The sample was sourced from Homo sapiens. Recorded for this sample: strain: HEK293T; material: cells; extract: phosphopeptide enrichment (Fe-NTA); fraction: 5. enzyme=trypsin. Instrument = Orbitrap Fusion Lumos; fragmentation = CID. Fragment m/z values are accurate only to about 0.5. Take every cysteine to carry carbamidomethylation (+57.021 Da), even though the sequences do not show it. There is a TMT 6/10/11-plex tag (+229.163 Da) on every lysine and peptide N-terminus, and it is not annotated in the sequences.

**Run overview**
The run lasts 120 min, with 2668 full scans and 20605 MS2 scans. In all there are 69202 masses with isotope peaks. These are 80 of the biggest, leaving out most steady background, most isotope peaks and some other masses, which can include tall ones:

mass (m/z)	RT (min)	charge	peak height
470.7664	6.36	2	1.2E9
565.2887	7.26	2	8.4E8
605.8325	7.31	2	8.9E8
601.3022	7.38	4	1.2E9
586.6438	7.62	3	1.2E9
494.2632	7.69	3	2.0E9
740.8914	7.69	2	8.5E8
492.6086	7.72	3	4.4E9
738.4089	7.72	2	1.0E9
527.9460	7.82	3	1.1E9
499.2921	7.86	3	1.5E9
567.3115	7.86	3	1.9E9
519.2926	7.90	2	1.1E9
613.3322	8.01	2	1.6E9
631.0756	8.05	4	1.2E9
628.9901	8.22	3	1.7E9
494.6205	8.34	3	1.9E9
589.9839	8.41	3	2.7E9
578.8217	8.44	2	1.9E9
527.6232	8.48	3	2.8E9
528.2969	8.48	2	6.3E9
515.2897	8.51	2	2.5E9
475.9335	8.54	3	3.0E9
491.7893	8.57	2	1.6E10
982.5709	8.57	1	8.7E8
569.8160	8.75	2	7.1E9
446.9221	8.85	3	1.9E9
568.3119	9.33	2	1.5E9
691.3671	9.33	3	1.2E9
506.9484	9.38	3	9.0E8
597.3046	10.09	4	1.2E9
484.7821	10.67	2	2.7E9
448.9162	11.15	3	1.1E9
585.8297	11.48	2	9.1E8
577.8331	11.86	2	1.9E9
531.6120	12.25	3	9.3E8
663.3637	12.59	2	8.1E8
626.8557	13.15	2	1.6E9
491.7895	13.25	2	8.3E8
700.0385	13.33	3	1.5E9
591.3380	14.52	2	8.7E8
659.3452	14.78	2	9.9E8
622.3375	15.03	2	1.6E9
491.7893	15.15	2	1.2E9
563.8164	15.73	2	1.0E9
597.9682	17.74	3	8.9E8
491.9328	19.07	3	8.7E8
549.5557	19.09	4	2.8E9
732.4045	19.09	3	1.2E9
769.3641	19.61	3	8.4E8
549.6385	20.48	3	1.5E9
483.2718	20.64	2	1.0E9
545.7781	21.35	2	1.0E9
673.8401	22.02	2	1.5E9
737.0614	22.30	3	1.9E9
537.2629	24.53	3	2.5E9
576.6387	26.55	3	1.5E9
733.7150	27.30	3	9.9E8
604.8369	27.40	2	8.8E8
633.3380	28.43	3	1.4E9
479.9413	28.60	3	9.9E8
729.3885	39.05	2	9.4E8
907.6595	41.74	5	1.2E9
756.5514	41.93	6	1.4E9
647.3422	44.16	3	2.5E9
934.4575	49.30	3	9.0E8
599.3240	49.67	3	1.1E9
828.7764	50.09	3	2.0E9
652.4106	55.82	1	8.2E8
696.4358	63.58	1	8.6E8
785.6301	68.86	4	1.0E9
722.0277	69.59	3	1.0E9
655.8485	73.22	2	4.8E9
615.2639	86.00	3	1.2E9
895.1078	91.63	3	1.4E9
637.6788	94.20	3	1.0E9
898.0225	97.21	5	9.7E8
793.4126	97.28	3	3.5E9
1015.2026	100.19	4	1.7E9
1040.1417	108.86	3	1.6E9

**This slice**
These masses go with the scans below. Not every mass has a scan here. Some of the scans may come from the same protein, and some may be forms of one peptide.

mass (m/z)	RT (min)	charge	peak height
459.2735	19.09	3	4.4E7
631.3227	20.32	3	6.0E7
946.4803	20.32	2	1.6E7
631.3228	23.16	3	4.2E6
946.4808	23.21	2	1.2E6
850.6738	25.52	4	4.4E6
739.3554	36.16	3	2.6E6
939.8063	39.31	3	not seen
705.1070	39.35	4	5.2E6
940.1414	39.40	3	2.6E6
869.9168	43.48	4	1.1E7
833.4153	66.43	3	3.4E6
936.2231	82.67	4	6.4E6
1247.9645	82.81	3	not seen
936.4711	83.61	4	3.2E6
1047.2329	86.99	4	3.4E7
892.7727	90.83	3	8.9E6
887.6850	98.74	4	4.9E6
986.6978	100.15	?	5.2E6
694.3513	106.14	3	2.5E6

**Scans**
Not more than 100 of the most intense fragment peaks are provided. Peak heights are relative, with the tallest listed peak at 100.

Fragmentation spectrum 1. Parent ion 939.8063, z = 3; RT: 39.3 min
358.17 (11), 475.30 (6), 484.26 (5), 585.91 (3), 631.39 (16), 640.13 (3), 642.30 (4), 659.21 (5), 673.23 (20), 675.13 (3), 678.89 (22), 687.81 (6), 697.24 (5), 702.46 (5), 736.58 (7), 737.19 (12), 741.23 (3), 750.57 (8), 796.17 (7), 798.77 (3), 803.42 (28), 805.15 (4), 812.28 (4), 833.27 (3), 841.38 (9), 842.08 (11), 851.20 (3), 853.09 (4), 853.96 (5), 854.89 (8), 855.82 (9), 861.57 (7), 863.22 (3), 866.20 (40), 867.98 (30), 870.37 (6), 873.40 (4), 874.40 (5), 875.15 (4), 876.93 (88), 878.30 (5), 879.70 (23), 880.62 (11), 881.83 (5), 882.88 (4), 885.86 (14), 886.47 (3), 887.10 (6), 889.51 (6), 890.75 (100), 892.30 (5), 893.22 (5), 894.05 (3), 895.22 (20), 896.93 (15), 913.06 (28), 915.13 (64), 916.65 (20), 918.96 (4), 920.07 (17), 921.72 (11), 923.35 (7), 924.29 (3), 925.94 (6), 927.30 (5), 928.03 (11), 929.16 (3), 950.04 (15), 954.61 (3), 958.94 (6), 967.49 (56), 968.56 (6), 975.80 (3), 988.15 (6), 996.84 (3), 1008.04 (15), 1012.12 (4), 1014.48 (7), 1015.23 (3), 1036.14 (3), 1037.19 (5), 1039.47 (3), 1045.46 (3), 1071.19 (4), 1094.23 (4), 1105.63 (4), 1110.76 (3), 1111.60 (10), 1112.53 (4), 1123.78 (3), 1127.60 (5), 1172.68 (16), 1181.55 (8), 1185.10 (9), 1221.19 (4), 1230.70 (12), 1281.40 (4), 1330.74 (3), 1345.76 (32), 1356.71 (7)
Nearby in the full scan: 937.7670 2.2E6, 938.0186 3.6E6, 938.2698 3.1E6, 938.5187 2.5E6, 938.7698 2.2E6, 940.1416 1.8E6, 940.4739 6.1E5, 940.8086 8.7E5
Marked peaks: y4 at 631.39, y5 at 702.46, y7 at 870.37, y8 at 967.49, y13^2 at 737.19, y15^2 at 853.96, y18^2 at 1008.04, y22^2 at 1230.70, b1 at 358.17, b5 at 803.42, b8 at 1111.60, b10 at 1345.76, b10^2 at 673.23, b15-H3PO4^2 at 876.93, b22-H3PO4^2 at 1172.68, y8+i at 968.56, b8+i at 1112.53
Sequences that fit:
#1 QPGYQPPNPHPGPSS[+79.9663]PPAAPASK, likely
#2 QPGYQPPNPHPGPS[+79.9663]SPPAAPASK, unlikely
From: Ribonuclease P protein subunit p25 (RPP25, Q9BUL9)

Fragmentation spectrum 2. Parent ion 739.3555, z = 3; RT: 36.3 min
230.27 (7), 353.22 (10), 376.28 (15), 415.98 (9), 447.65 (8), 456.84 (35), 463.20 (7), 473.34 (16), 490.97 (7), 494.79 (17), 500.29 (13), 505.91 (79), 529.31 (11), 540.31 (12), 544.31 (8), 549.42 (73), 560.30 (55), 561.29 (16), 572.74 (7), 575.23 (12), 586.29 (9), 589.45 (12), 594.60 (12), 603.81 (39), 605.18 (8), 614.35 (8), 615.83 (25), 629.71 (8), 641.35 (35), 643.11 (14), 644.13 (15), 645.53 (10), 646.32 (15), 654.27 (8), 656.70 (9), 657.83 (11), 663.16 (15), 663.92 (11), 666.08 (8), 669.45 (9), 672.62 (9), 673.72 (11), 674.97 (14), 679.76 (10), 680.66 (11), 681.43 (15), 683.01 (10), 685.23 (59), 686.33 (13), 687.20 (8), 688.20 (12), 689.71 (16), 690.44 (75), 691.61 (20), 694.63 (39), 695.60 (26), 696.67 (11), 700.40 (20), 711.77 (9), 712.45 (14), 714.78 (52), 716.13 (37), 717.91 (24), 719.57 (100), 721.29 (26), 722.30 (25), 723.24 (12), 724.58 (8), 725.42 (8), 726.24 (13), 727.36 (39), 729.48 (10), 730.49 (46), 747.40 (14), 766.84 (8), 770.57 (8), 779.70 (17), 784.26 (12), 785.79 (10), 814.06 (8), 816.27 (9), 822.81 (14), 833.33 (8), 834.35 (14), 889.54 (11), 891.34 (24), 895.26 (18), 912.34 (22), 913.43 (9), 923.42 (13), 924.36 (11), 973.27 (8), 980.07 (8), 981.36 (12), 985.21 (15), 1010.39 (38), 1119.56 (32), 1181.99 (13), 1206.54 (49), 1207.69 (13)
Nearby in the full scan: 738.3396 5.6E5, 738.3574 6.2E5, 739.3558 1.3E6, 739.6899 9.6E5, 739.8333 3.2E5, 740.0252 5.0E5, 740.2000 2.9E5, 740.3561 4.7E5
Marked peaks: y1 at 376.28, y2 at 463.20, y3 at 560.30, y4 at 727.36, y5 at 784.26, y7 at 1010.39, y7^2 at 505.91, y8^2 at 549.42, y13^2 at 785.79, b4 at 646.32, b5 at 747.40, b6 at 834.35, b7 at 891.34, b8^2 at 494.79, b9 at 1119.56, b10 at 1206.54, b10^2 at 603.81, y7-H3PO4^2 at 456.84, y3+i at 561.29, b10+i at 1207.69
Sequences that fit:
#1 TESVTSGPMSPEGS[+79.9663]PSK, confident
From: Beta-adducin (ADD2, P35612)

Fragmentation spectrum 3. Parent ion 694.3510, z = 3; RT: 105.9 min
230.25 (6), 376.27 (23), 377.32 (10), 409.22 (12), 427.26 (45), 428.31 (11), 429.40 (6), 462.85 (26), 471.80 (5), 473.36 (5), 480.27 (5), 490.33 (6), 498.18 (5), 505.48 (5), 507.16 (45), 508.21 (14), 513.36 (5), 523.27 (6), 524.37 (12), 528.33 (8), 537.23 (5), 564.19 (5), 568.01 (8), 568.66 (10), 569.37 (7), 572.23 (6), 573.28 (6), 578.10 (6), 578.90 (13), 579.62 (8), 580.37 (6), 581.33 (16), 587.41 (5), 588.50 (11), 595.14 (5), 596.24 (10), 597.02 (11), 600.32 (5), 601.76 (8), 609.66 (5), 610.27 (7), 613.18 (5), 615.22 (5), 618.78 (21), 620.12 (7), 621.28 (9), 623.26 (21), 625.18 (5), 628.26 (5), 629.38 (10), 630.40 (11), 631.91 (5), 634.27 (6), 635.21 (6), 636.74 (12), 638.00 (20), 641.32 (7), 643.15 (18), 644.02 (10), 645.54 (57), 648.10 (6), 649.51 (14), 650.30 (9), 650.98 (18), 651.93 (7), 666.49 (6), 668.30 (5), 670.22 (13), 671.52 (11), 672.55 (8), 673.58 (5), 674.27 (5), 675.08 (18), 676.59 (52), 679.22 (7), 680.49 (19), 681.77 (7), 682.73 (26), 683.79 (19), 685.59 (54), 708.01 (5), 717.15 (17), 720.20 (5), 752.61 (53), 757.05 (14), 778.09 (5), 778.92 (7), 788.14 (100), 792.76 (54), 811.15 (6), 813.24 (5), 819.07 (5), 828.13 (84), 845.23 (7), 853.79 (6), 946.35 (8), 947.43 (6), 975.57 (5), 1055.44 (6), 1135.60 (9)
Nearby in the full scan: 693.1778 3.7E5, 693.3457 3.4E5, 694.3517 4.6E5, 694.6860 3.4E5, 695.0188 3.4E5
Marked peaks: y4 at 427.26, y6 at 569.37, y9 at 946.35, b9 at 1135.60, b9^2 at 568.66, b10^2 at 618.78, b12^2 at 757.05, b13^2 at 792.76, b14^2 at 828.13, y4-H2O at 409.22, y5-H2O at 480.27, b12-H3PO4^2 at 708.01, y4+i at 428.31, y9+i at 947.43
Sequences that fit:
#1 GAAPES[+79.9663]SLITFEAAPPTL, possible
#2 GAAPESS[+79.9663]LITFEAAPPTL, possible
#3 GAAPESSLIT[+79.9663]FEAAPPTL, unlikely
From: Transmembrane protein 115 (TMEM115, Q12893)

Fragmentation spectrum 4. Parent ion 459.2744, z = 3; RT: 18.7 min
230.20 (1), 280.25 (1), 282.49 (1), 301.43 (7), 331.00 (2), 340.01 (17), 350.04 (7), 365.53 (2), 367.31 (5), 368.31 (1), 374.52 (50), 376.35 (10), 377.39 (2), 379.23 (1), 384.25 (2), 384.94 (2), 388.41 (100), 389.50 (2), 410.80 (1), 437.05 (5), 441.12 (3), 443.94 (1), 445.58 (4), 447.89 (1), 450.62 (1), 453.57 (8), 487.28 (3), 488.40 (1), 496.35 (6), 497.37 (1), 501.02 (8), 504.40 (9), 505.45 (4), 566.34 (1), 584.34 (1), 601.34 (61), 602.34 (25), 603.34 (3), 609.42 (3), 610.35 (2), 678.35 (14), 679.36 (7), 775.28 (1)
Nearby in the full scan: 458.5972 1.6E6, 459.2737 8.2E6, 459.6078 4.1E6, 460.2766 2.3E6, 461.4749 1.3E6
Marked peaks: no ion series assigned
Sequences that fit: no peptide assigned

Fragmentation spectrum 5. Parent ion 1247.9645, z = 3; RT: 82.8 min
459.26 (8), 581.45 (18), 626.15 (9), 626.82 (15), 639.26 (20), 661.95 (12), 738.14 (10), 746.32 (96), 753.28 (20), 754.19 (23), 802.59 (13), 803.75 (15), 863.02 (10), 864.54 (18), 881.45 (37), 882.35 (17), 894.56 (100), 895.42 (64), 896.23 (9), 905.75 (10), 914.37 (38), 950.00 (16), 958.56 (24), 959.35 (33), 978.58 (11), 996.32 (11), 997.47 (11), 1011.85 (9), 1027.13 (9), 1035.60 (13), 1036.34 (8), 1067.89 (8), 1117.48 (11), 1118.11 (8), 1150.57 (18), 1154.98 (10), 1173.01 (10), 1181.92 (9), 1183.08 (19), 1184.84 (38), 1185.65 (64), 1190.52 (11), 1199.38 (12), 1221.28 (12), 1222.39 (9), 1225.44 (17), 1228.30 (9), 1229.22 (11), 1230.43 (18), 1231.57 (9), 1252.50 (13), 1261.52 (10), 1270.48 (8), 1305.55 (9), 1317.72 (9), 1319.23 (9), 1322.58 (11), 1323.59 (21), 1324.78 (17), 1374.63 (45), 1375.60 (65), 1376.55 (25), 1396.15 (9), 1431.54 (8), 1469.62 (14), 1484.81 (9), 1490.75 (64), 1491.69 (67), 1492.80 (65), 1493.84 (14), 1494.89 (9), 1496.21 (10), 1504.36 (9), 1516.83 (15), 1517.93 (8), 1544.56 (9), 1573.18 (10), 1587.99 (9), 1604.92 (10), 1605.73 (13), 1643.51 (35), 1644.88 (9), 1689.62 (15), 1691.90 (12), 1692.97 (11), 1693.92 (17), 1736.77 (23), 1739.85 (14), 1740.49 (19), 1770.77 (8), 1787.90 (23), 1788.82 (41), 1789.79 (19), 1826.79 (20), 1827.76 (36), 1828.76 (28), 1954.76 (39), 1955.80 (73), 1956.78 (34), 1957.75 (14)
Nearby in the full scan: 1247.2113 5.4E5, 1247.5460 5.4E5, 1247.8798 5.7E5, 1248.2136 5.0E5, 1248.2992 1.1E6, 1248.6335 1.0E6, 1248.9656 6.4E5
Marked peaks: y6 at 753.28, y7 at 881.45, y12 at 1322.58, y12^2 at 661.95, y14 at 1490.75, y14^2 at 746.32, y15^2 at 802.59, y17 at 1787.90, y17^2 at 894.56, y18^2 at 958.56, y22^2 at 1184.84, b2 at 459.26, b9 at 1261.52, b10 at 1374.63, b14 at 1826.79, b25^2 at 1431.54, y17-NH3 at 1770.77, b6-NH3 at 914.37, b8-H3PO4 at 1035.60, b4-H3PO4 or y5-NH3 at 639.26, y24^2 or y12-NH3 at 1305.55, y7+i at 882.35, y14+i at 1491.69
Sequences that fit:
#1 QTPT[+79.9663]PPTTQLPQQVQPSLPAAPSADQPQQQPR, likely
#2 QT[+79.9663]PTPPTTQLPQQVQPSLPAAPSADQPQQQPR, unlikely
From: Histone acetyltransferase p300 (EP300, Q09472)

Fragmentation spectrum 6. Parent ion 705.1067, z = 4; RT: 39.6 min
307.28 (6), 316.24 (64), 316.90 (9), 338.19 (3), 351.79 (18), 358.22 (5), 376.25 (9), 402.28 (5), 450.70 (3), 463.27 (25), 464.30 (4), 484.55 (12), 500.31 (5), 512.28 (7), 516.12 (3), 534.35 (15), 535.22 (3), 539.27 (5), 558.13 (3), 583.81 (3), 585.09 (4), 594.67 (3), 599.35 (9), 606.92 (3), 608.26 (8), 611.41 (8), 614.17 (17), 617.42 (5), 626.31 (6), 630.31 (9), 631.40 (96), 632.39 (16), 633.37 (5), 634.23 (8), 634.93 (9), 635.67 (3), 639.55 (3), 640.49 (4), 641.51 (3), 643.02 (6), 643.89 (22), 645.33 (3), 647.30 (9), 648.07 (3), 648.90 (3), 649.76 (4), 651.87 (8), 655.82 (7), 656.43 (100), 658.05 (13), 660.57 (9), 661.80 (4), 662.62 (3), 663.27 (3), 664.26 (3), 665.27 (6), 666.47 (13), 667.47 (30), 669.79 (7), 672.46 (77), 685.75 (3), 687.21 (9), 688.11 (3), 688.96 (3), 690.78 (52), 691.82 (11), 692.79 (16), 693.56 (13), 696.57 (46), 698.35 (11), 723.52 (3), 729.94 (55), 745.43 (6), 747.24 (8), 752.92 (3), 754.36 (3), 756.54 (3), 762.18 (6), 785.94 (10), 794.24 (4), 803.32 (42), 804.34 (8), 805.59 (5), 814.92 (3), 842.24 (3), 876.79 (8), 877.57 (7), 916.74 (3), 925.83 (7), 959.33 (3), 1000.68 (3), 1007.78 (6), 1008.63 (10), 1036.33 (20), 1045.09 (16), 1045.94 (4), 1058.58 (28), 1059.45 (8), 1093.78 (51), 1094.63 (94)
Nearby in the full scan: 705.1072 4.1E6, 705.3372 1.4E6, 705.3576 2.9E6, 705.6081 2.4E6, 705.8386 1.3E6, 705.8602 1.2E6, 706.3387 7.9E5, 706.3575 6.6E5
Marked peaks: y1 at 376.25, y2 at 463.27, y3 at 534.35, y4 at 631.40, y4^2 at 316.24, y5^2 at 351.79, y18^3 at 672.46, b3 at 512.28, b5 at 803.32, b18^2 at 1058.58, b19-H3PO4^2 at 1045.09, b20-H3PO4^2 or b19^2 at 1093.78, y2+i at 464.30, y3+i at 535.22, y4+i at 632.39, b5+i at 804.34
Sequences that fit:
#1 QPGYQPPNPHPGPSS[+79.9663]PPAAPASK, probable
#2 QPGYQPPNPHPGPS[+79.9663]SPPAAPASK, unlikely
From: Ribonuclease P protein subunit p25 (RPP25, Q9BUL9)

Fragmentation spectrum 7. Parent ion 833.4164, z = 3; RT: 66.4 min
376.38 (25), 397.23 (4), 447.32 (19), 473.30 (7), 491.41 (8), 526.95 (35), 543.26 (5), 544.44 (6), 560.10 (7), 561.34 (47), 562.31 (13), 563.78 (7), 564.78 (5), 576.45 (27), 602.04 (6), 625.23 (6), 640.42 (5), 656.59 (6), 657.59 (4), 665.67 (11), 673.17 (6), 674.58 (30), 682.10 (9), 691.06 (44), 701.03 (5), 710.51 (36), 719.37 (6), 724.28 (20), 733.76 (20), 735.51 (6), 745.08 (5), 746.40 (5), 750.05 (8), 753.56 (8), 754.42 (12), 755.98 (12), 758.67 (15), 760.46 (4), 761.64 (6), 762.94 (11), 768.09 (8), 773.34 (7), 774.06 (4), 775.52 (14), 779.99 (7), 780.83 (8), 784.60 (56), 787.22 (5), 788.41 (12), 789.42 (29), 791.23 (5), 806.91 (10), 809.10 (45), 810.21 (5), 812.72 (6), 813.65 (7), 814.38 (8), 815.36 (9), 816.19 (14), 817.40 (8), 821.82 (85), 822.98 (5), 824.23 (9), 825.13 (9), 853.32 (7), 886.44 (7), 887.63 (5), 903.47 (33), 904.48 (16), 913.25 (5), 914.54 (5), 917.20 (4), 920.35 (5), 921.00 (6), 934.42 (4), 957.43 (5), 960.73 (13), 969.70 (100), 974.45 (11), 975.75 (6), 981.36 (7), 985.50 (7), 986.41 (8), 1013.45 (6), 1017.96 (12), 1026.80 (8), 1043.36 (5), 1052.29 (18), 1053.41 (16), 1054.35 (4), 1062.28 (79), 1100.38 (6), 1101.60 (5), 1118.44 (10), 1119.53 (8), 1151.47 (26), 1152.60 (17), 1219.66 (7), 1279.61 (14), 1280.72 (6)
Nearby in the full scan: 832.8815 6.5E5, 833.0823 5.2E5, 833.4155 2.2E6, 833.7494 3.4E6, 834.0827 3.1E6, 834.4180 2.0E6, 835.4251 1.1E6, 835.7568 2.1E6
Marked peaks: y1 at 376.38, y2 at 447.32, y3 at 561.34, y5 at 788.41, y6 at 903.47, y7 at 974.45, y9 at 1118.44, y10 at 1219.66, y11^2 at 674.58, b1 at 397.23, b3 at 625.23, b4 at 724.28, b5 at 853.32, b6 at 981.36, b7^2 at 526.95, b8 at 1151.47, b9 at 1279.61, b10^2 at 691.06, b11^2 at 719.37, b12^2 at 762.94, b16^2 at 969.70, b18^2 at 1062.28, y6-NH3 at 886.44, b11-H2O^2 at 710.51, b13-H2O^2 at 789.42, b14-H3PO4^2 at 806.91, y3+i at 562.31, y6-NH3+i at 887.63, y6+i at 904.48, y9+i at 1119.53, b8+i at 1152.60, b9+i at 1280.72
Sequences that fit:
#1 S[+79.9663]PMVEQAVQTGSADNLNAK, confident
From: Protein LSM14 homolog B (LSM14B, Q9BX40)

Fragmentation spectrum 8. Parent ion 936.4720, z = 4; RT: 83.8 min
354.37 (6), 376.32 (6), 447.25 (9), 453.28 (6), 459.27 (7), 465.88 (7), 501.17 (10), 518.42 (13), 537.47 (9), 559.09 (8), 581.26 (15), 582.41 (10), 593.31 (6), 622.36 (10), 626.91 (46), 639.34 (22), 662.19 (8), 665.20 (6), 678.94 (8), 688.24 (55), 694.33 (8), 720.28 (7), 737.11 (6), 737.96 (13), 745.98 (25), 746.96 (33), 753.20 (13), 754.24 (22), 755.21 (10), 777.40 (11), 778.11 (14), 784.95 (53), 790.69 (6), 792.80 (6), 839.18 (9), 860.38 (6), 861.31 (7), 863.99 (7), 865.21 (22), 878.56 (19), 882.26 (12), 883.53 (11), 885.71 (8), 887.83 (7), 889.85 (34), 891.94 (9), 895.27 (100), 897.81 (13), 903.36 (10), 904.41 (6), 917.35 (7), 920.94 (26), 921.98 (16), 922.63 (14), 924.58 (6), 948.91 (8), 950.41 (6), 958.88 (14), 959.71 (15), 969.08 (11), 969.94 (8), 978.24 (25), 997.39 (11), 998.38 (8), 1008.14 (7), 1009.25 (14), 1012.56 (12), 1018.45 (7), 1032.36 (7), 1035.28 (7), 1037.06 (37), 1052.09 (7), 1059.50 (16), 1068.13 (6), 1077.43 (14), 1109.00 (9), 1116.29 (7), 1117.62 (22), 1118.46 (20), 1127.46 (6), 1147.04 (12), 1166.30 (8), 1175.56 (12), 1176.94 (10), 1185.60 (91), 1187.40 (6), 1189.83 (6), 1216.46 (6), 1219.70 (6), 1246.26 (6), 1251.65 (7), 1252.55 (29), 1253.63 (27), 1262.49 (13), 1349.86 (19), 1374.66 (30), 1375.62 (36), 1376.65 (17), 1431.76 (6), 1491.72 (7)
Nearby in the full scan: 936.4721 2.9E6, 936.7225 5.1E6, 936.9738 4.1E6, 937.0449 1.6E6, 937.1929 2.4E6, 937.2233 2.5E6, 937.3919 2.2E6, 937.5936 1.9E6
Marked peaks: y6 at 753.20, y7 at 882.26, y8 at 997.39, y11 at 1252.55, y11^2 at 626.91, y14 at 1491.72, y17^2 at 895.27, y18^2 at 958.88, b2 at 459.27, b5 at 754.24, b7 at 1032.36, b10 at 1374.66, b19^2 at 1175.56, b18-H2O^2 at 1117.62, b4-H2O or y5-NH3 at 639.34, b5+i at 755.21, y8+i at 998.38, y11+i at 1253.63
Sequences that fit:
#1 QTPTPPT[+79.9663]TQLPQQVQPSLPAAPSADQ[+0.9840]PQQQPR, unlikely
#2 QTPTPPT[+79.9663]TQLPQQVQPSLPAAPSADQPQQ[+0.9840]QPR, unlikely
#3 QTPTPPT[+79.9663]TQLPQQVQPSLPAAPSADQPQQQ[+0.9840]PR, unlikely
#4 QTPTPPT[+79.9663]TQLPQQVQPSLPAAPSADQPQ[+0.9840]QQPR, unlikely
From: Histone acetyltransferase p300 (EP300, Q09472), if the peptide is right

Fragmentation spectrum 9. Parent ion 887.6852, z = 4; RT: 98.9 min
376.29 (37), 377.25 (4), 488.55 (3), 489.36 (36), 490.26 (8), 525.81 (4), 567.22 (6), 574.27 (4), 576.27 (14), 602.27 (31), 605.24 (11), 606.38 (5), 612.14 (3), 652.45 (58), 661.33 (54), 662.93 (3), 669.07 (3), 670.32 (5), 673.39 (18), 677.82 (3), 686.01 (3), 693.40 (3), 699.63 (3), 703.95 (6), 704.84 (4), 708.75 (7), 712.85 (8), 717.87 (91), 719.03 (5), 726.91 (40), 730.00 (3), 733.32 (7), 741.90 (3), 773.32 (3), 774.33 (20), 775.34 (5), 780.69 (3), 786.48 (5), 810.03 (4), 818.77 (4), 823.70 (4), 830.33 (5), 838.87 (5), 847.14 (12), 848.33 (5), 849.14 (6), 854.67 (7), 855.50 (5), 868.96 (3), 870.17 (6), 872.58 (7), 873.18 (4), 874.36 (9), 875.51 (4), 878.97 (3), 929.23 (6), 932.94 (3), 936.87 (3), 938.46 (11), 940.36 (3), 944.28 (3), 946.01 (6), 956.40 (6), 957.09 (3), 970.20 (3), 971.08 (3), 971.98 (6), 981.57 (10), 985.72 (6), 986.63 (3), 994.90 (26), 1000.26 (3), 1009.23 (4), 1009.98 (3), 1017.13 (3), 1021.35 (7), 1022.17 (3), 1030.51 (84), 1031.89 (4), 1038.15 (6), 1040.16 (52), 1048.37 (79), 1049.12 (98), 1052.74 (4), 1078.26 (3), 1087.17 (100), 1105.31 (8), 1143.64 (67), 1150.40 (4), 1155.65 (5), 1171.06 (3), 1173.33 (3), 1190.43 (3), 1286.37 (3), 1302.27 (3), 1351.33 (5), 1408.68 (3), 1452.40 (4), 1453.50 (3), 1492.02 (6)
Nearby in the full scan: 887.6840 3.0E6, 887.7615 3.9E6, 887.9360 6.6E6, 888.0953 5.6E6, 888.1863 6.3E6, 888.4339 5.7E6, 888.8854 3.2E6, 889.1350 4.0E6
Marked peaks: y1 at 376.29, y3 at 605.24, y4 at 733.32, y5 at 847.14, y17^2 at 1048.37, y19^2 at 1155.65, b8^2 at 576.27, b11 at 1452.40, b11^2 at 726.91, b11-H3PO4^2 at 677.82, b18-H3PO4^2 at 1030.51, b23-H3PO4^2 at 1302.27, y1+i at 377.25, y3+i at 606.38, y5+i at 848.33, b11+i at 1453.50
Sequences that fit:
#1 HSSGEQDT[+79.9663]STLPSPPLLTTVEDVNQDNK, possible
#2 HSS[+79.9663]GEQDTSTLPSPPLLTTVEDVNQDNK, unlikely
#3 HS[+79.9663]SGEQDTSTLPSPPLLTTVEDVNQDNK, unlikely
#4 HSSGEQDTS[+79.9663]TLPSPPLLTTVEDVNQDNK, unlikely
From: Granule associated Rac and RHOG effector protein 1 (GARRE1, O15063)

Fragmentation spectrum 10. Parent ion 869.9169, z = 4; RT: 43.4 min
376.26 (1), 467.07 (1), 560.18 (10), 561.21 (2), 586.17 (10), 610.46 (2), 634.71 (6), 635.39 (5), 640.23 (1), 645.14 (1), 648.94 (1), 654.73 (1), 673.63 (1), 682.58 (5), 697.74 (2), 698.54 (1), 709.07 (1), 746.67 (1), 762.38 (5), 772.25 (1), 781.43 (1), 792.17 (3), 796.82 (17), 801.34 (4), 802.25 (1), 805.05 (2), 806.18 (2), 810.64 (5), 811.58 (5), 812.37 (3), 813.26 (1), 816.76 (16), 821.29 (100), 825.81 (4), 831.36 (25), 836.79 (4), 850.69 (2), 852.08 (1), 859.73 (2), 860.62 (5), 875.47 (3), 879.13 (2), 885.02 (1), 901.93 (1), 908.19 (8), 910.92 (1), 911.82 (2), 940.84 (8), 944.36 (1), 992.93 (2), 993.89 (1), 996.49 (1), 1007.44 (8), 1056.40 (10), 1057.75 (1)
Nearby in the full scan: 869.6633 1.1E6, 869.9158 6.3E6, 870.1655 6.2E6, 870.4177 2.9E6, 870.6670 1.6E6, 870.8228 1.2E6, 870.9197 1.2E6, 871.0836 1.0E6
Marked peaks: b9^2 at 682.58, b11^2 at 796.82, b14^2 at 992.93, y10-H3PO4^2 at 762.38, y19-H3PO4^3 at 816.76, b12-H3PO4^2 at 831.36, b16-H3PO4^2 at 1056.40, y3 or b6^2 at 560.18, y7-H3PO4^2 or y6^2 at 586.17
Sequences that fit:
#1 DKTESVTSGPMS[+79.9663]PEGS[+79.9663]PSKS[+79.9663]PSK, possible
#2 DKTESVTSGPMS[+79.9663]PEGS[+79.9663]PSKSPS[+79.9663]K, unlikely
#3 DKTESVTS[+79.9663]GPMSPEGS[+79.9663]PSKS[+79.9663]PSK, unlikely
#4 DKTESVTSGPMS[+79.9663]PEGS[+79.9663]PS[+79.9663]KSPSK, unlikely
From: Beta-adducin (ADD2, P35612), if the peptide is right

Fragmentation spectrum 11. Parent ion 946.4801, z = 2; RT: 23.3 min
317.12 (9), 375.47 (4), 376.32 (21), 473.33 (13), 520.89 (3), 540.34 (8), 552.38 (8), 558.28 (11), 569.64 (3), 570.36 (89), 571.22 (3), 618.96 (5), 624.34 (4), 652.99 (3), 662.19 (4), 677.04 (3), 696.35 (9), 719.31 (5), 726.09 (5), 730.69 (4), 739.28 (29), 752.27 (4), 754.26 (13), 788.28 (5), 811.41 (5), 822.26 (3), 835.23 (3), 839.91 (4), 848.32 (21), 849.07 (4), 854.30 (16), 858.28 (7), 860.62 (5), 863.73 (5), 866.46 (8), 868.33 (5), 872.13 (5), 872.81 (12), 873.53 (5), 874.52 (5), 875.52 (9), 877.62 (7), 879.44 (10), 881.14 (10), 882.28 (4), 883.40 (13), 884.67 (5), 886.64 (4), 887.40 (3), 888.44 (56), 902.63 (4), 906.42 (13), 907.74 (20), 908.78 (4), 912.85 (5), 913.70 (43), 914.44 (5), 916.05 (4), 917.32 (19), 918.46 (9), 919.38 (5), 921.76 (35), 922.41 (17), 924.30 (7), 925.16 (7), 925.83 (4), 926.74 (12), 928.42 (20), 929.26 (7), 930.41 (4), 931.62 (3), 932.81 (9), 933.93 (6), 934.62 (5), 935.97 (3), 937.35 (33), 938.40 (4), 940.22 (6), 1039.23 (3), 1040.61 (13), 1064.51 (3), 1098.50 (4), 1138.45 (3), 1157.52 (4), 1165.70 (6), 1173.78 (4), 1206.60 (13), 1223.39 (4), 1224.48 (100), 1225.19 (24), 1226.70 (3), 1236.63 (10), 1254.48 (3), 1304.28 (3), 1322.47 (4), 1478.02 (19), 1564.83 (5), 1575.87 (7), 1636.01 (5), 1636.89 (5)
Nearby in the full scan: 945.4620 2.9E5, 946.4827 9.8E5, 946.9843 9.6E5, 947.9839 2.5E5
Marked peaks: y1 at 376.32, y2 at 473.33, y3 at 570.36, y14 at 1575.87, b1 at 317.12, b4 at 558.28, b7 at 811.41, b10 at 1098.50, b12 at 1322.47, y3-H2O at 552.38, y4-H2O at 719.31, y5-H3PO4 at 696.35, y8-NH3 at 1064.51, y9-H3PO4 at 1040.61, y11-H3PO4 at 1236.63, b4-H2O at 540.34, b8-H2O at 922.41, b12-H3PO4 at 1224.48, precursor-H2O^2 at 937.35, y3+i at 571.22
Sequences that fit:
#1 SPGSPVGEGTGS[+79.9663]PPK, confident
From: Alpha-adducin (ADD1, P35611)

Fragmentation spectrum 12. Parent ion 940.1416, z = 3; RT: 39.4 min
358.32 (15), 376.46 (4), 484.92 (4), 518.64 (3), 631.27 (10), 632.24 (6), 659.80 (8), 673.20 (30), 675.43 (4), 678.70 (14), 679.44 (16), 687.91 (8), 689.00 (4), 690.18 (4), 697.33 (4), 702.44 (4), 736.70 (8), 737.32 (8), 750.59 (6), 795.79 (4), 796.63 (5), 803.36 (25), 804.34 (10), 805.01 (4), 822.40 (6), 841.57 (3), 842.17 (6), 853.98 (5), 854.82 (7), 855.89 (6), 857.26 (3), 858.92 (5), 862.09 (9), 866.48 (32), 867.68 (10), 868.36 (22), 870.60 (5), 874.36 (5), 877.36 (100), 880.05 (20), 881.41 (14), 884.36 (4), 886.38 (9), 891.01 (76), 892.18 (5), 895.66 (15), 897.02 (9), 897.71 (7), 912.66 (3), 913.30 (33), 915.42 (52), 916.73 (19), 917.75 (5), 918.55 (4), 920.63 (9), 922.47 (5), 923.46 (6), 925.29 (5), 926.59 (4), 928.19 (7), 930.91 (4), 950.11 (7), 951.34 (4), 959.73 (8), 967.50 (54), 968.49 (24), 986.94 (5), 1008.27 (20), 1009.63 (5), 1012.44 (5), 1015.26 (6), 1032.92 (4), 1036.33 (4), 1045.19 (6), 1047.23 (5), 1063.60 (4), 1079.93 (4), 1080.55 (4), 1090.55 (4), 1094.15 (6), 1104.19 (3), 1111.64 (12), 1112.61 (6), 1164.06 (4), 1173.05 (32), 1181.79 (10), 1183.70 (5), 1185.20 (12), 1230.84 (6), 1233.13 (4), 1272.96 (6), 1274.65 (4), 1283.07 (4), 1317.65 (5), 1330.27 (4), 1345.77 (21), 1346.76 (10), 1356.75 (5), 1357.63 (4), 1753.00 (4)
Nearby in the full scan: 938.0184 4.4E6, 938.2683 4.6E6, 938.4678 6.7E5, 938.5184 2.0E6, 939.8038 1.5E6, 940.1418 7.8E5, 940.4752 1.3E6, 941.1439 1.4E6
Marked peaks: y1 at 376.46, y5 at 702.44, y7 at 870.60, y8 at 967.50, y11^2 at 659.80, y15^2 at 853.98, y17^2 at 959.73, y18^2 at 1008.27, y22^2 at 1230.84, b1 at 358.32, b4 at 675.43, b5 at 803.36, b8 at 1111.64, b10 at 1345.77, b12^2 at 750.59, y12-H2O^2 at 679.44, y13-H3PO4^2 at 687.91, y15-H3PO4^2 at 805.01, y16-H3PO4^2 at 862.09, y22-H3PO4^2 at 1181.79, b15-H3PO4 at 1753.00, b15-H3PO4^2 at 877.36, b18-H3PO4^2 at 1009.63, b19-H3PO4^2 at 1045.19, y13^2 or y20-H3PO4^3 at 736.70, b22-H3PO4^2 or y21-H2O^2 at 1173.05, b5+i at 804.34, y8+i at 968.49, b8+i at 1112.61, b10+i at 1346.76
Sequences that fit:
#1 QPGYQPPNPHPGPSS[+79.9663]PPAAPASK as its M+1 isotope, probable
#2 QPGYQPPNPHPGPS[+79.9663]SPPAAPASK as its M+1 isotope, unlikely
From: Ribonuclease P protein subunit p25 (RPP25, Q9BUL9)

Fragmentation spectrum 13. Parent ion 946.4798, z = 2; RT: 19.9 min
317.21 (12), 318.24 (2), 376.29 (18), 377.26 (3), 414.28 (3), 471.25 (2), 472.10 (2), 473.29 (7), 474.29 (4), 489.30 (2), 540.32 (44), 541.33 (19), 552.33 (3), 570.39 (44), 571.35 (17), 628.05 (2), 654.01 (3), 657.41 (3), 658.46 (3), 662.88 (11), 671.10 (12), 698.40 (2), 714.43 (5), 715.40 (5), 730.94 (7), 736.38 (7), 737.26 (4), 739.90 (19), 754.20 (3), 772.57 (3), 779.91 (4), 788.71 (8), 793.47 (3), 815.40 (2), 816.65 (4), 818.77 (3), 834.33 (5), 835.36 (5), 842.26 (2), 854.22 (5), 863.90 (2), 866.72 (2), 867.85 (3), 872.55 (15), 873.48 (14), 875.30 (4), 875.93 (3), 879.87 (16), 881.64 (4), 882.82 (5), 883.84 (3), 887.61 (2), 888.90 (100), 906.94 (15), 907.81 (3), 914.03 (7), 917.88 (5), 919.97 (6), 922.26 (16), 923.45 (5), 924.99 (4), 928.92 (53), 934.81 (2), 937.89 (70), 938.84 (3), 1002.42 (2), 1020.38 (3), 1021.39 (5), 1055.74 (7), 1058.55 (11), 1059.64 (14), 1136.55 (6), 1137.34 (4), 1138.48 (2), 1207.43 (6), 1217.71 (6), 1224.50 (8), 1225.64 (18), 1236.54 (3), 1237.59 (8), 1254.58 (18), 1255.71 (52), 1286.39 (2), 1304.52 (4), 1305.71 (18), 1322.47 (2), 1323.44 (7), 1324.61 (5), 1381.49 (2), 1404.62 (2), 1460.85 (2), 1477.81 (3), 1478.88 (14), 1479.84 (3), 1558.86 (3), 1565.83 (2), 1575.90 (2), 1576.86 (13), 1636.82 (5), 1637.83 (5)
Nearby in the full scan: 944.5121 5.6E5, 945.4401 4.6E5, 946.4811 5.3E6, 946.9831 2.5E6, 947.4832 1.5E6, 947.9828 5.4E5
Same precursor as scan 11, but 3 min earlier. A modification may sit on another residue here, which would move the fragments between the two sites. Recurring here: scan 11's b1, y1, y2, y3 and y14.
Marked peaks: y1 at 376.29, y2 at 473.29, y3 at 570.39, y4 at 657.41, y5 at 714.43, y6 at 815.40, y7 at 872.55, y9 at 1058.55, y11 at 1254.58, y13 at 1478.88, y14 at 1575.90, y14^2 at 788.71, b1 at 317.21, b2 at 414.28, b3 at 471.25, b6 at 834.33, b8 at 1020.38, y3-H2O at 552.33, y11-NH3 at 1237.59, y12-NH3 at 1404.62, y14-H3PO4 at 1477.81, b4-H3PO4 at 540.32, b6-H3PO4 at 736.38, b7-H3PO4 at 793.47, b8-H2O at 1002.42, b12-H3PO4 at 1224.50, b12-H2O at 1304.52, precursor-H2O^2 at 937.89, y1+i at 377.26, b4-H3PO4+i at 541.33, y3+i at 571.35, b6-H3PO4+i at 737.26, y13+i at 1479.84
Sequences that fit:
#1 SPGS[+79.9663]PVGEGTGSPPK, confident
From: Alpha-adducin (ADD1, P35611)

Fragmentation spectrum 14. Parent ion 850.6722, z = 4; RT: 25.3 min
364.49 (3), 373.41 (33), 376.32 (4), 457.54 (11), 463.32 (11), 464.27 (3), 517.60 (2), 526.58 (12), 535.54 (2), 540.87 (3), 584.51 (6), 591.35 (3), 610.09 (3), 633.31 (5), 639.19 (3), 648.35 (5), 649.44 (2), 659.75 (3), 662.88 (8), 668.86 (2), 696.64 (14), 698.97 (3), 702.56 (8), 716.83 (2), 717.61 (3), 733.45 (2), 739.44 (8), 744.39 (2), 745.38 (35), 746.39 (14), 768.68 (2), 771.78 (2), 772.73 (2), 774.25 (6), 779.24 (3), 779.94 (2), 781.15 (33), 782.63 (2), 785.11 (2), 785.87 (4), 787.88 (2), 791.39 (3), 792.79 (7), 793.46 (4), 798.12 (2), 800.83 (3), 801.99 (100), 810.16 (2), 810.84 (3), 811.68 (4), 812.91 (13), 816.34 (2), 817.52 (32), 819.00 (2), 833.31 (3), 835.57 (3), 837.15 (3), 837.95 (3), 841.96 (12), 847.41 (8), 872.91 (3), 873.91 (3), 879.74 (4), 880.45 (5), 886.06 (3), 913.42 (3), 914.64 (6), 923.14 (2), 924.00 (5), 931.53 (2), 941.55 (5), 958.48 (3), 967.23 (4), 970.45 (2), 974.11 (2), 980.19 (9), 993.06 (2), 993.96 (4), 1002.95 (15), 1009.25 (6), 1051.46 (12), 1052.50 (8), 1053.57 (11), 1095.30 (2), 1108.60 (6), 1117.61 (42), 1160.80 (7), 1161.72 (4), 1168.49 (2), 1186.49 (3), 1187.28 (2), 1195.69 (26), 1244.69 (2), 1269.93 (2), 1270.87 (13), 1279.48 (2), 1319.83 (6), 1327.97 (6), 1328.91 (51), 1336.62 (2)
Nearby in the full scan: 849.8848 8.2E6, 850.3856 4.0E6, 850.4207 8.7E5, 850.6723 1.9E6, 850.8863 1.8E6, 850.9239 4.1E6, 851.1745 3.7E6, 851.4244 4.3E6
Marked peaks: y1 at 376.32, y2 at 463.32, y3 at 591.35, y5 at 745.38, y5^2 at 373.41, y7^2 at 457.54, b9^2 at 781.15, b14^2 at 1002.95, y2+i at 464.27, y5+i at 746.39
Sequences that fit:
#1 TEIKEEEDQPSTSATQSS[+79.9663]PAPGQSK, probable
From: Histone acetyltransferase p300 (EP300, Q09472)

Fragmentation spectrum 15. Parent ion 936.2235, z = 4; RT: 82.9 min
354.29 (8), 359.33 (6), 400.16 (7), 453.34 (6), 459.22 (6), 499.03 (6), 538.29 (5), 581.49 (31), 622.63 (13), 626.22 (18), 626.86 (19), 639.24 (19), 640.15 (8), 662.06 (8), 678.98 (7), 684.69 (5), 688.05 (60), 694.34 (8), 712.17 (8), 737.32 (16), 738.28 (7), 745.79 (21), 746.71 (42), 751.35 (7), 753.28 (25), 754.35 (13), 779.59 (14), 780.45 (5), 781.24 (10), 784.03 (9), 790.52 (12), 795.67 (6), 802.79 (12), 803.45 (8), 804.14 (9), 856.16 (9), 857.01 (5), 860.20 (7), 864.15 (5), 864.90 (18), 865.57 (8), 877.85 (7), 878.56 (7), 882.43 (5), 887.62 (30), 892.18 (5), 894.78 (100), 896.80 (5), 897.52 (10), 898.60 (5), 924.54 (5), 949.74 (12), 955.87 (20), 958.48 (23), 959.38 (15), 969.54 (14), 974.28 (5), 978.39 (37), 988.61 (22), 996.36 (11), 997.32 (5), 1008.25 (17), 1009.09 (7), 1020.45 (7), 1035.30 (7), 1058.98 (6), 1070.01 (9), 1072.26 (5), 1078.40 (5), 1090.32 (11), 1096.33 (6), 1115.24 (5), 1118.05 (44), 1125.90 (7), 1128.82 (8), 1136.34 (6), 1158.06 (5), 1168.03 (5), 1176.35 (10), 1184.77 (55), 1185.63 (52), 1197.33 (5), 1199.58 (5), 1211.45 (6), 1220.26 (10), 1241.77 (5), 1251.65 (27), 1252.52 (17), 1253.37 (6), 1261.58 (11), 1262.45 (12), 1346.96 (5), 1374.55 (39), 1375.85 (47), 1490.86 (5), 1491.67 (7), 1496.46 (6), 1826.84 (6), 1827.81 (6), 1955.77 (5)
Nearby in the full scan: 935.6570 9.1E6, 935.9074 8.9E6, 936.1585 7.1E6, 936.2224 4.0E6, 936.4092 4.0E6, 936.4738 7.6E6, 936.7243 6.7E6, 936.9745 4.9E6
Marked peaks: y3 at 400.16, y6 at 753.28, y8 at 996.36, y11 at 1251.65, y11^2 at 626.22, y12^2 at 662.06, y14 at 1490.86, y14^2 at 745.79, y17^2 at 894.78, y18^2 at 958.48, y19^2 at 1008.25, y20^2 at 1072.26, y22^2 at 1184.77, b2 at 459.22, b4 at 737.32, b9 at 1261.58, b10 at 1374.55, b10^2 at 688.05, b14 at 1826.84, b17^2 at 1070.01, b3-H2O at 538.29, b21-H3PO4^2 at 1197.33, b4-H3PO4 or y5-NH3 at 639.24, y8-H2O or b15^2 at 978.39, b4+i at 738.28, y6+i at 754.35, y8+i at 997.32, y11+i at 1252.52, b14+i at 1827.81
Sequences that fit:
#1 QTPT[+79.9663]PPTTQLPQQVQPSLPAAPSADQPQQQPR, possible
#2 QTPTPPT[+79.9663]TQLPQQVQPSLPAAPSADQPQQQPR, unlikely
#3 QT[+79.9663]PTPPTTQLPQQVQPSLPAAPSADQPQQQPR, unlikely
#4 QTPTPPTT[+79.9663]QLPQQVQPSLPAAPSADQPQQQPR, unlikely
From: Histone acetyltransferase p300 (EP300, Q09472)

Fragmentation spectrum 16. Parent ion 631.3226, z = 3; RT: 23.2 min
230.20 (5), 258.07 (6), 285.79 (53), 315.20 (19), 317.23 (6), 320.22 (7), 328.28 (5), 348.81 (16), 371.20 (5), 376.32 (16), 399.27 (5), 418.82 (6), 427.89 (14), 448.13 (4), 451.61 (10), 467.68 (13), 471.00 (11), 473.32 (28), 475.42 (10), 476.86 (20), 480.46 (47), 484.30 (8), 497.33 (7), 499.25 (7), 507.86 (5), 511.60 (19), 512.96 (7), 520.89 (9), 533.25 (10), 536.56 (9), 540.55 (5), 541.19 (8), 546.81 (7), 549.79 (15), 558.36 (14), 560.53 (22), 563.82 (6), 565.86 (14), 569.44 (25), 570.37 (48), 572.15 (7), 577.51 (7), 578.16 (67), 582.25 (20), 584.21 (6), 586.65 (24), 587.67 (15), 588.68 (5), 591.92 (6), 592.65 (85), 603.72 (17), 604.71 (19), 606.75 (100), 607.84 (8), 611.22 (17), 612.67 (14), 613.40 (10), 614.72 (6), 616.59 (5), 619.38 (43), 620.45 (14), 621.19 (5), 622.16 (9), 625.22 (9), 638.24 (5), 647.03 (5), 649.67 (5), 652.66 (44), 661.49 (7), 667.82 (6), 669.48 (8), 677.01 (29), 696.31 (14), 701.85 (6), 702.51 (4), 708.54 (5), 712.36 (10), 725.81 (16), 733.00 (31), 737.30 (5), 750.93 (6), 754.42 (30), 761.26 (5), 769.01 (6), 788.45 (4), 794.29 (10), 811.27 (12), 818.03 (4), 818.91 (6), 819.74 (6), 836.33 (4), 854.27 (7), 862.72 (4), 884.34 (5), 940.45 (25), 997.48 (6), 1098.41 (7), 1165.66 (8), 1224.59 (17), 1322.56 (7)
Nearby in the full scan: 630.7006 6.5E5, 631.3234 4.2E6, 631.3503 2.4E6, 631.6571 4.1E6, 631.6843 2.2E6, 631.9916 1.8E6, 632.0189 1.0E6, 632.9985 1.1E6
Same neutral mass as scan 11, in a different charge state and at about the same time. Recurring here: scan 11's b1, b4, b7, b10, b12, y1, y2 and y3.
Marked peaks: y1 at 376.32, y2 at 473.32, y3 at 570.37, y3^2 at 285.79, y4 at 737.30, y5 at 794.29, y7^2 at 476.86, y10^2 at 619.38, y11^2 at 667.82, y14^2 at 788.45, b1 at 317.23, b4 at 558.36, b6 at 754.42, b7 at 811.27, b8 at 940.45, b8^2 at 471.00, b9 at 997.48, b9^2 at 499.25, b10 at 1098.41, b10^2 at 549.79, b11^2 at 578.16, b12 at 1322.56, y4-H3PO4^2 at 320.22, y5-H3PO4 at 696.31, y5-H3PO4^2 at 348.81, y6-H3PO4^2 at 399.27, y7-H3PO4^2 at 427.89, y9-H3PO4^2 at 520.89, b12-H3PO4 at 1224.59, b12-H3PO4^2 at 612.67, b12-H2O^2 at 652.66, b13-H3PO4^2 at 661.49
Sequences that fit:
#1 SPGSPVGEGTGS[+79.9663]PPK, confident
From: Alpha-adducin (ADD1, P35611)

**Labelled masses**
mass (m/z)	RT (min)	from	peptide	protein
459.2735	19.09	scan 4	unknown	-
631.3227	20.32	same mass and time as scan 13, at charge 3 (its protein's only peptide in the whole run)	SPGS[+79.9663]PVGEGTGSPPK	ADD1 (rests on one peptide)
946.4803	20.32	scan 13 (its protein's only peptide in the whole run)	SPGS[+79.9663]PVGEGTGSPPK	ADD1 (rests on one peptide)
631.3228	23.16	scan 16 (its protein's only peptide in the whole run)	SPGSPVGEGTGS[+79.9663]PPK	ADD1 (rests on one peptide)
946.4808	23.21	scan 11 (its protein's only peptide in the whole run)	SPGSPVGEGTGS[+79.9663]PPK	ADD1 (rests on one peptide)
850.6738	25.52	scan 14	TEIKEEEDQPSTSATQSS[+79.9663]PAPGQSK	EP300
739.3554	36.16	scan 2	TESVTSGPMSPEGS[+79.9663]PSK	ADD2
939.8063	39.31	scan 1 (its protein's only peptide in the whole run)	QPGYQPPNPHPGPSS[+79.9663]PPAAPASK (site uncertain)	RPP25 (rests on one peptide)
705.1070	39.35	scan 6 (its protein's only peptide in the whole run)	QPGYQPPNPHPGPSS[+79.9663]PPAAPASK (site uncertain)	RPP25 (rests on one peptide)
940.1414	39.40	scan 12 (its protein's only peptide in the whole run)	QPGYQPPNPHPGPSS[+79.9663]PPAAPASK as its M+1 isotope (site uncertain)	RPP25 (rests on one peptide)
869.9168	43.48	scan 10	DKTESVTSGPMS[+79.9663]PEGS[+79.9663]PSKS[+79.9663]PSK (only a guess)	ADD2, if the peptide is right
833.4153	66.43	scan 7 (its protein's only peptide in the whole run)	S[+79.9663]PMVEQAVQTGSADNLNAK	LSM14B (rests on one peptide)
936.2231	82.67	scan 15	QTPT[+79.9663]PPTTQLPQQVQPSLPAAPSADQPQQQPR (site uncertain)	EP300
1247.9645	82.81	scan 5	QTPT[+79.9663]PPTTQLPQQVQPSLPAAPSADQPQQQPR (site uncertain)	EP300
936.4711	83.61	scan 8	QTPTPPT[+79.9663]TQLPQQVQPSLPAAPSADQ[+0.9840]PQQQPR (only a guess)	EP300, if the peptide is right
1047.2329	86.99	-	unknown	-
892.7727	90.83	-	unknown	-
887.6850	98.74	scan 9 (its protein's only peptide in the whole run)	HSSGEQDT[+79.9663]STLPSPPLLTTVEDVNQDNK (site uncertain)	GARRE1 (rests on one peptide)
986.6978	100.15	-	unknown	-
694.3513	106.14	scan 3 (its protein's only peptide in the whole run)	GAAPES[+79.9663]SLITFEAAPPTL (site uncertain)	TMEM115 (rests on one peptide)

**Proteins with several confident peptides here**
- Scans 5, 14 and 15: 2 peptides of Histone acetyltransferase p300 (EP300, Q09472). These scans cover residues 884-915 and 1021-1045 of its 2414 residues. Scan 8 may belong here too.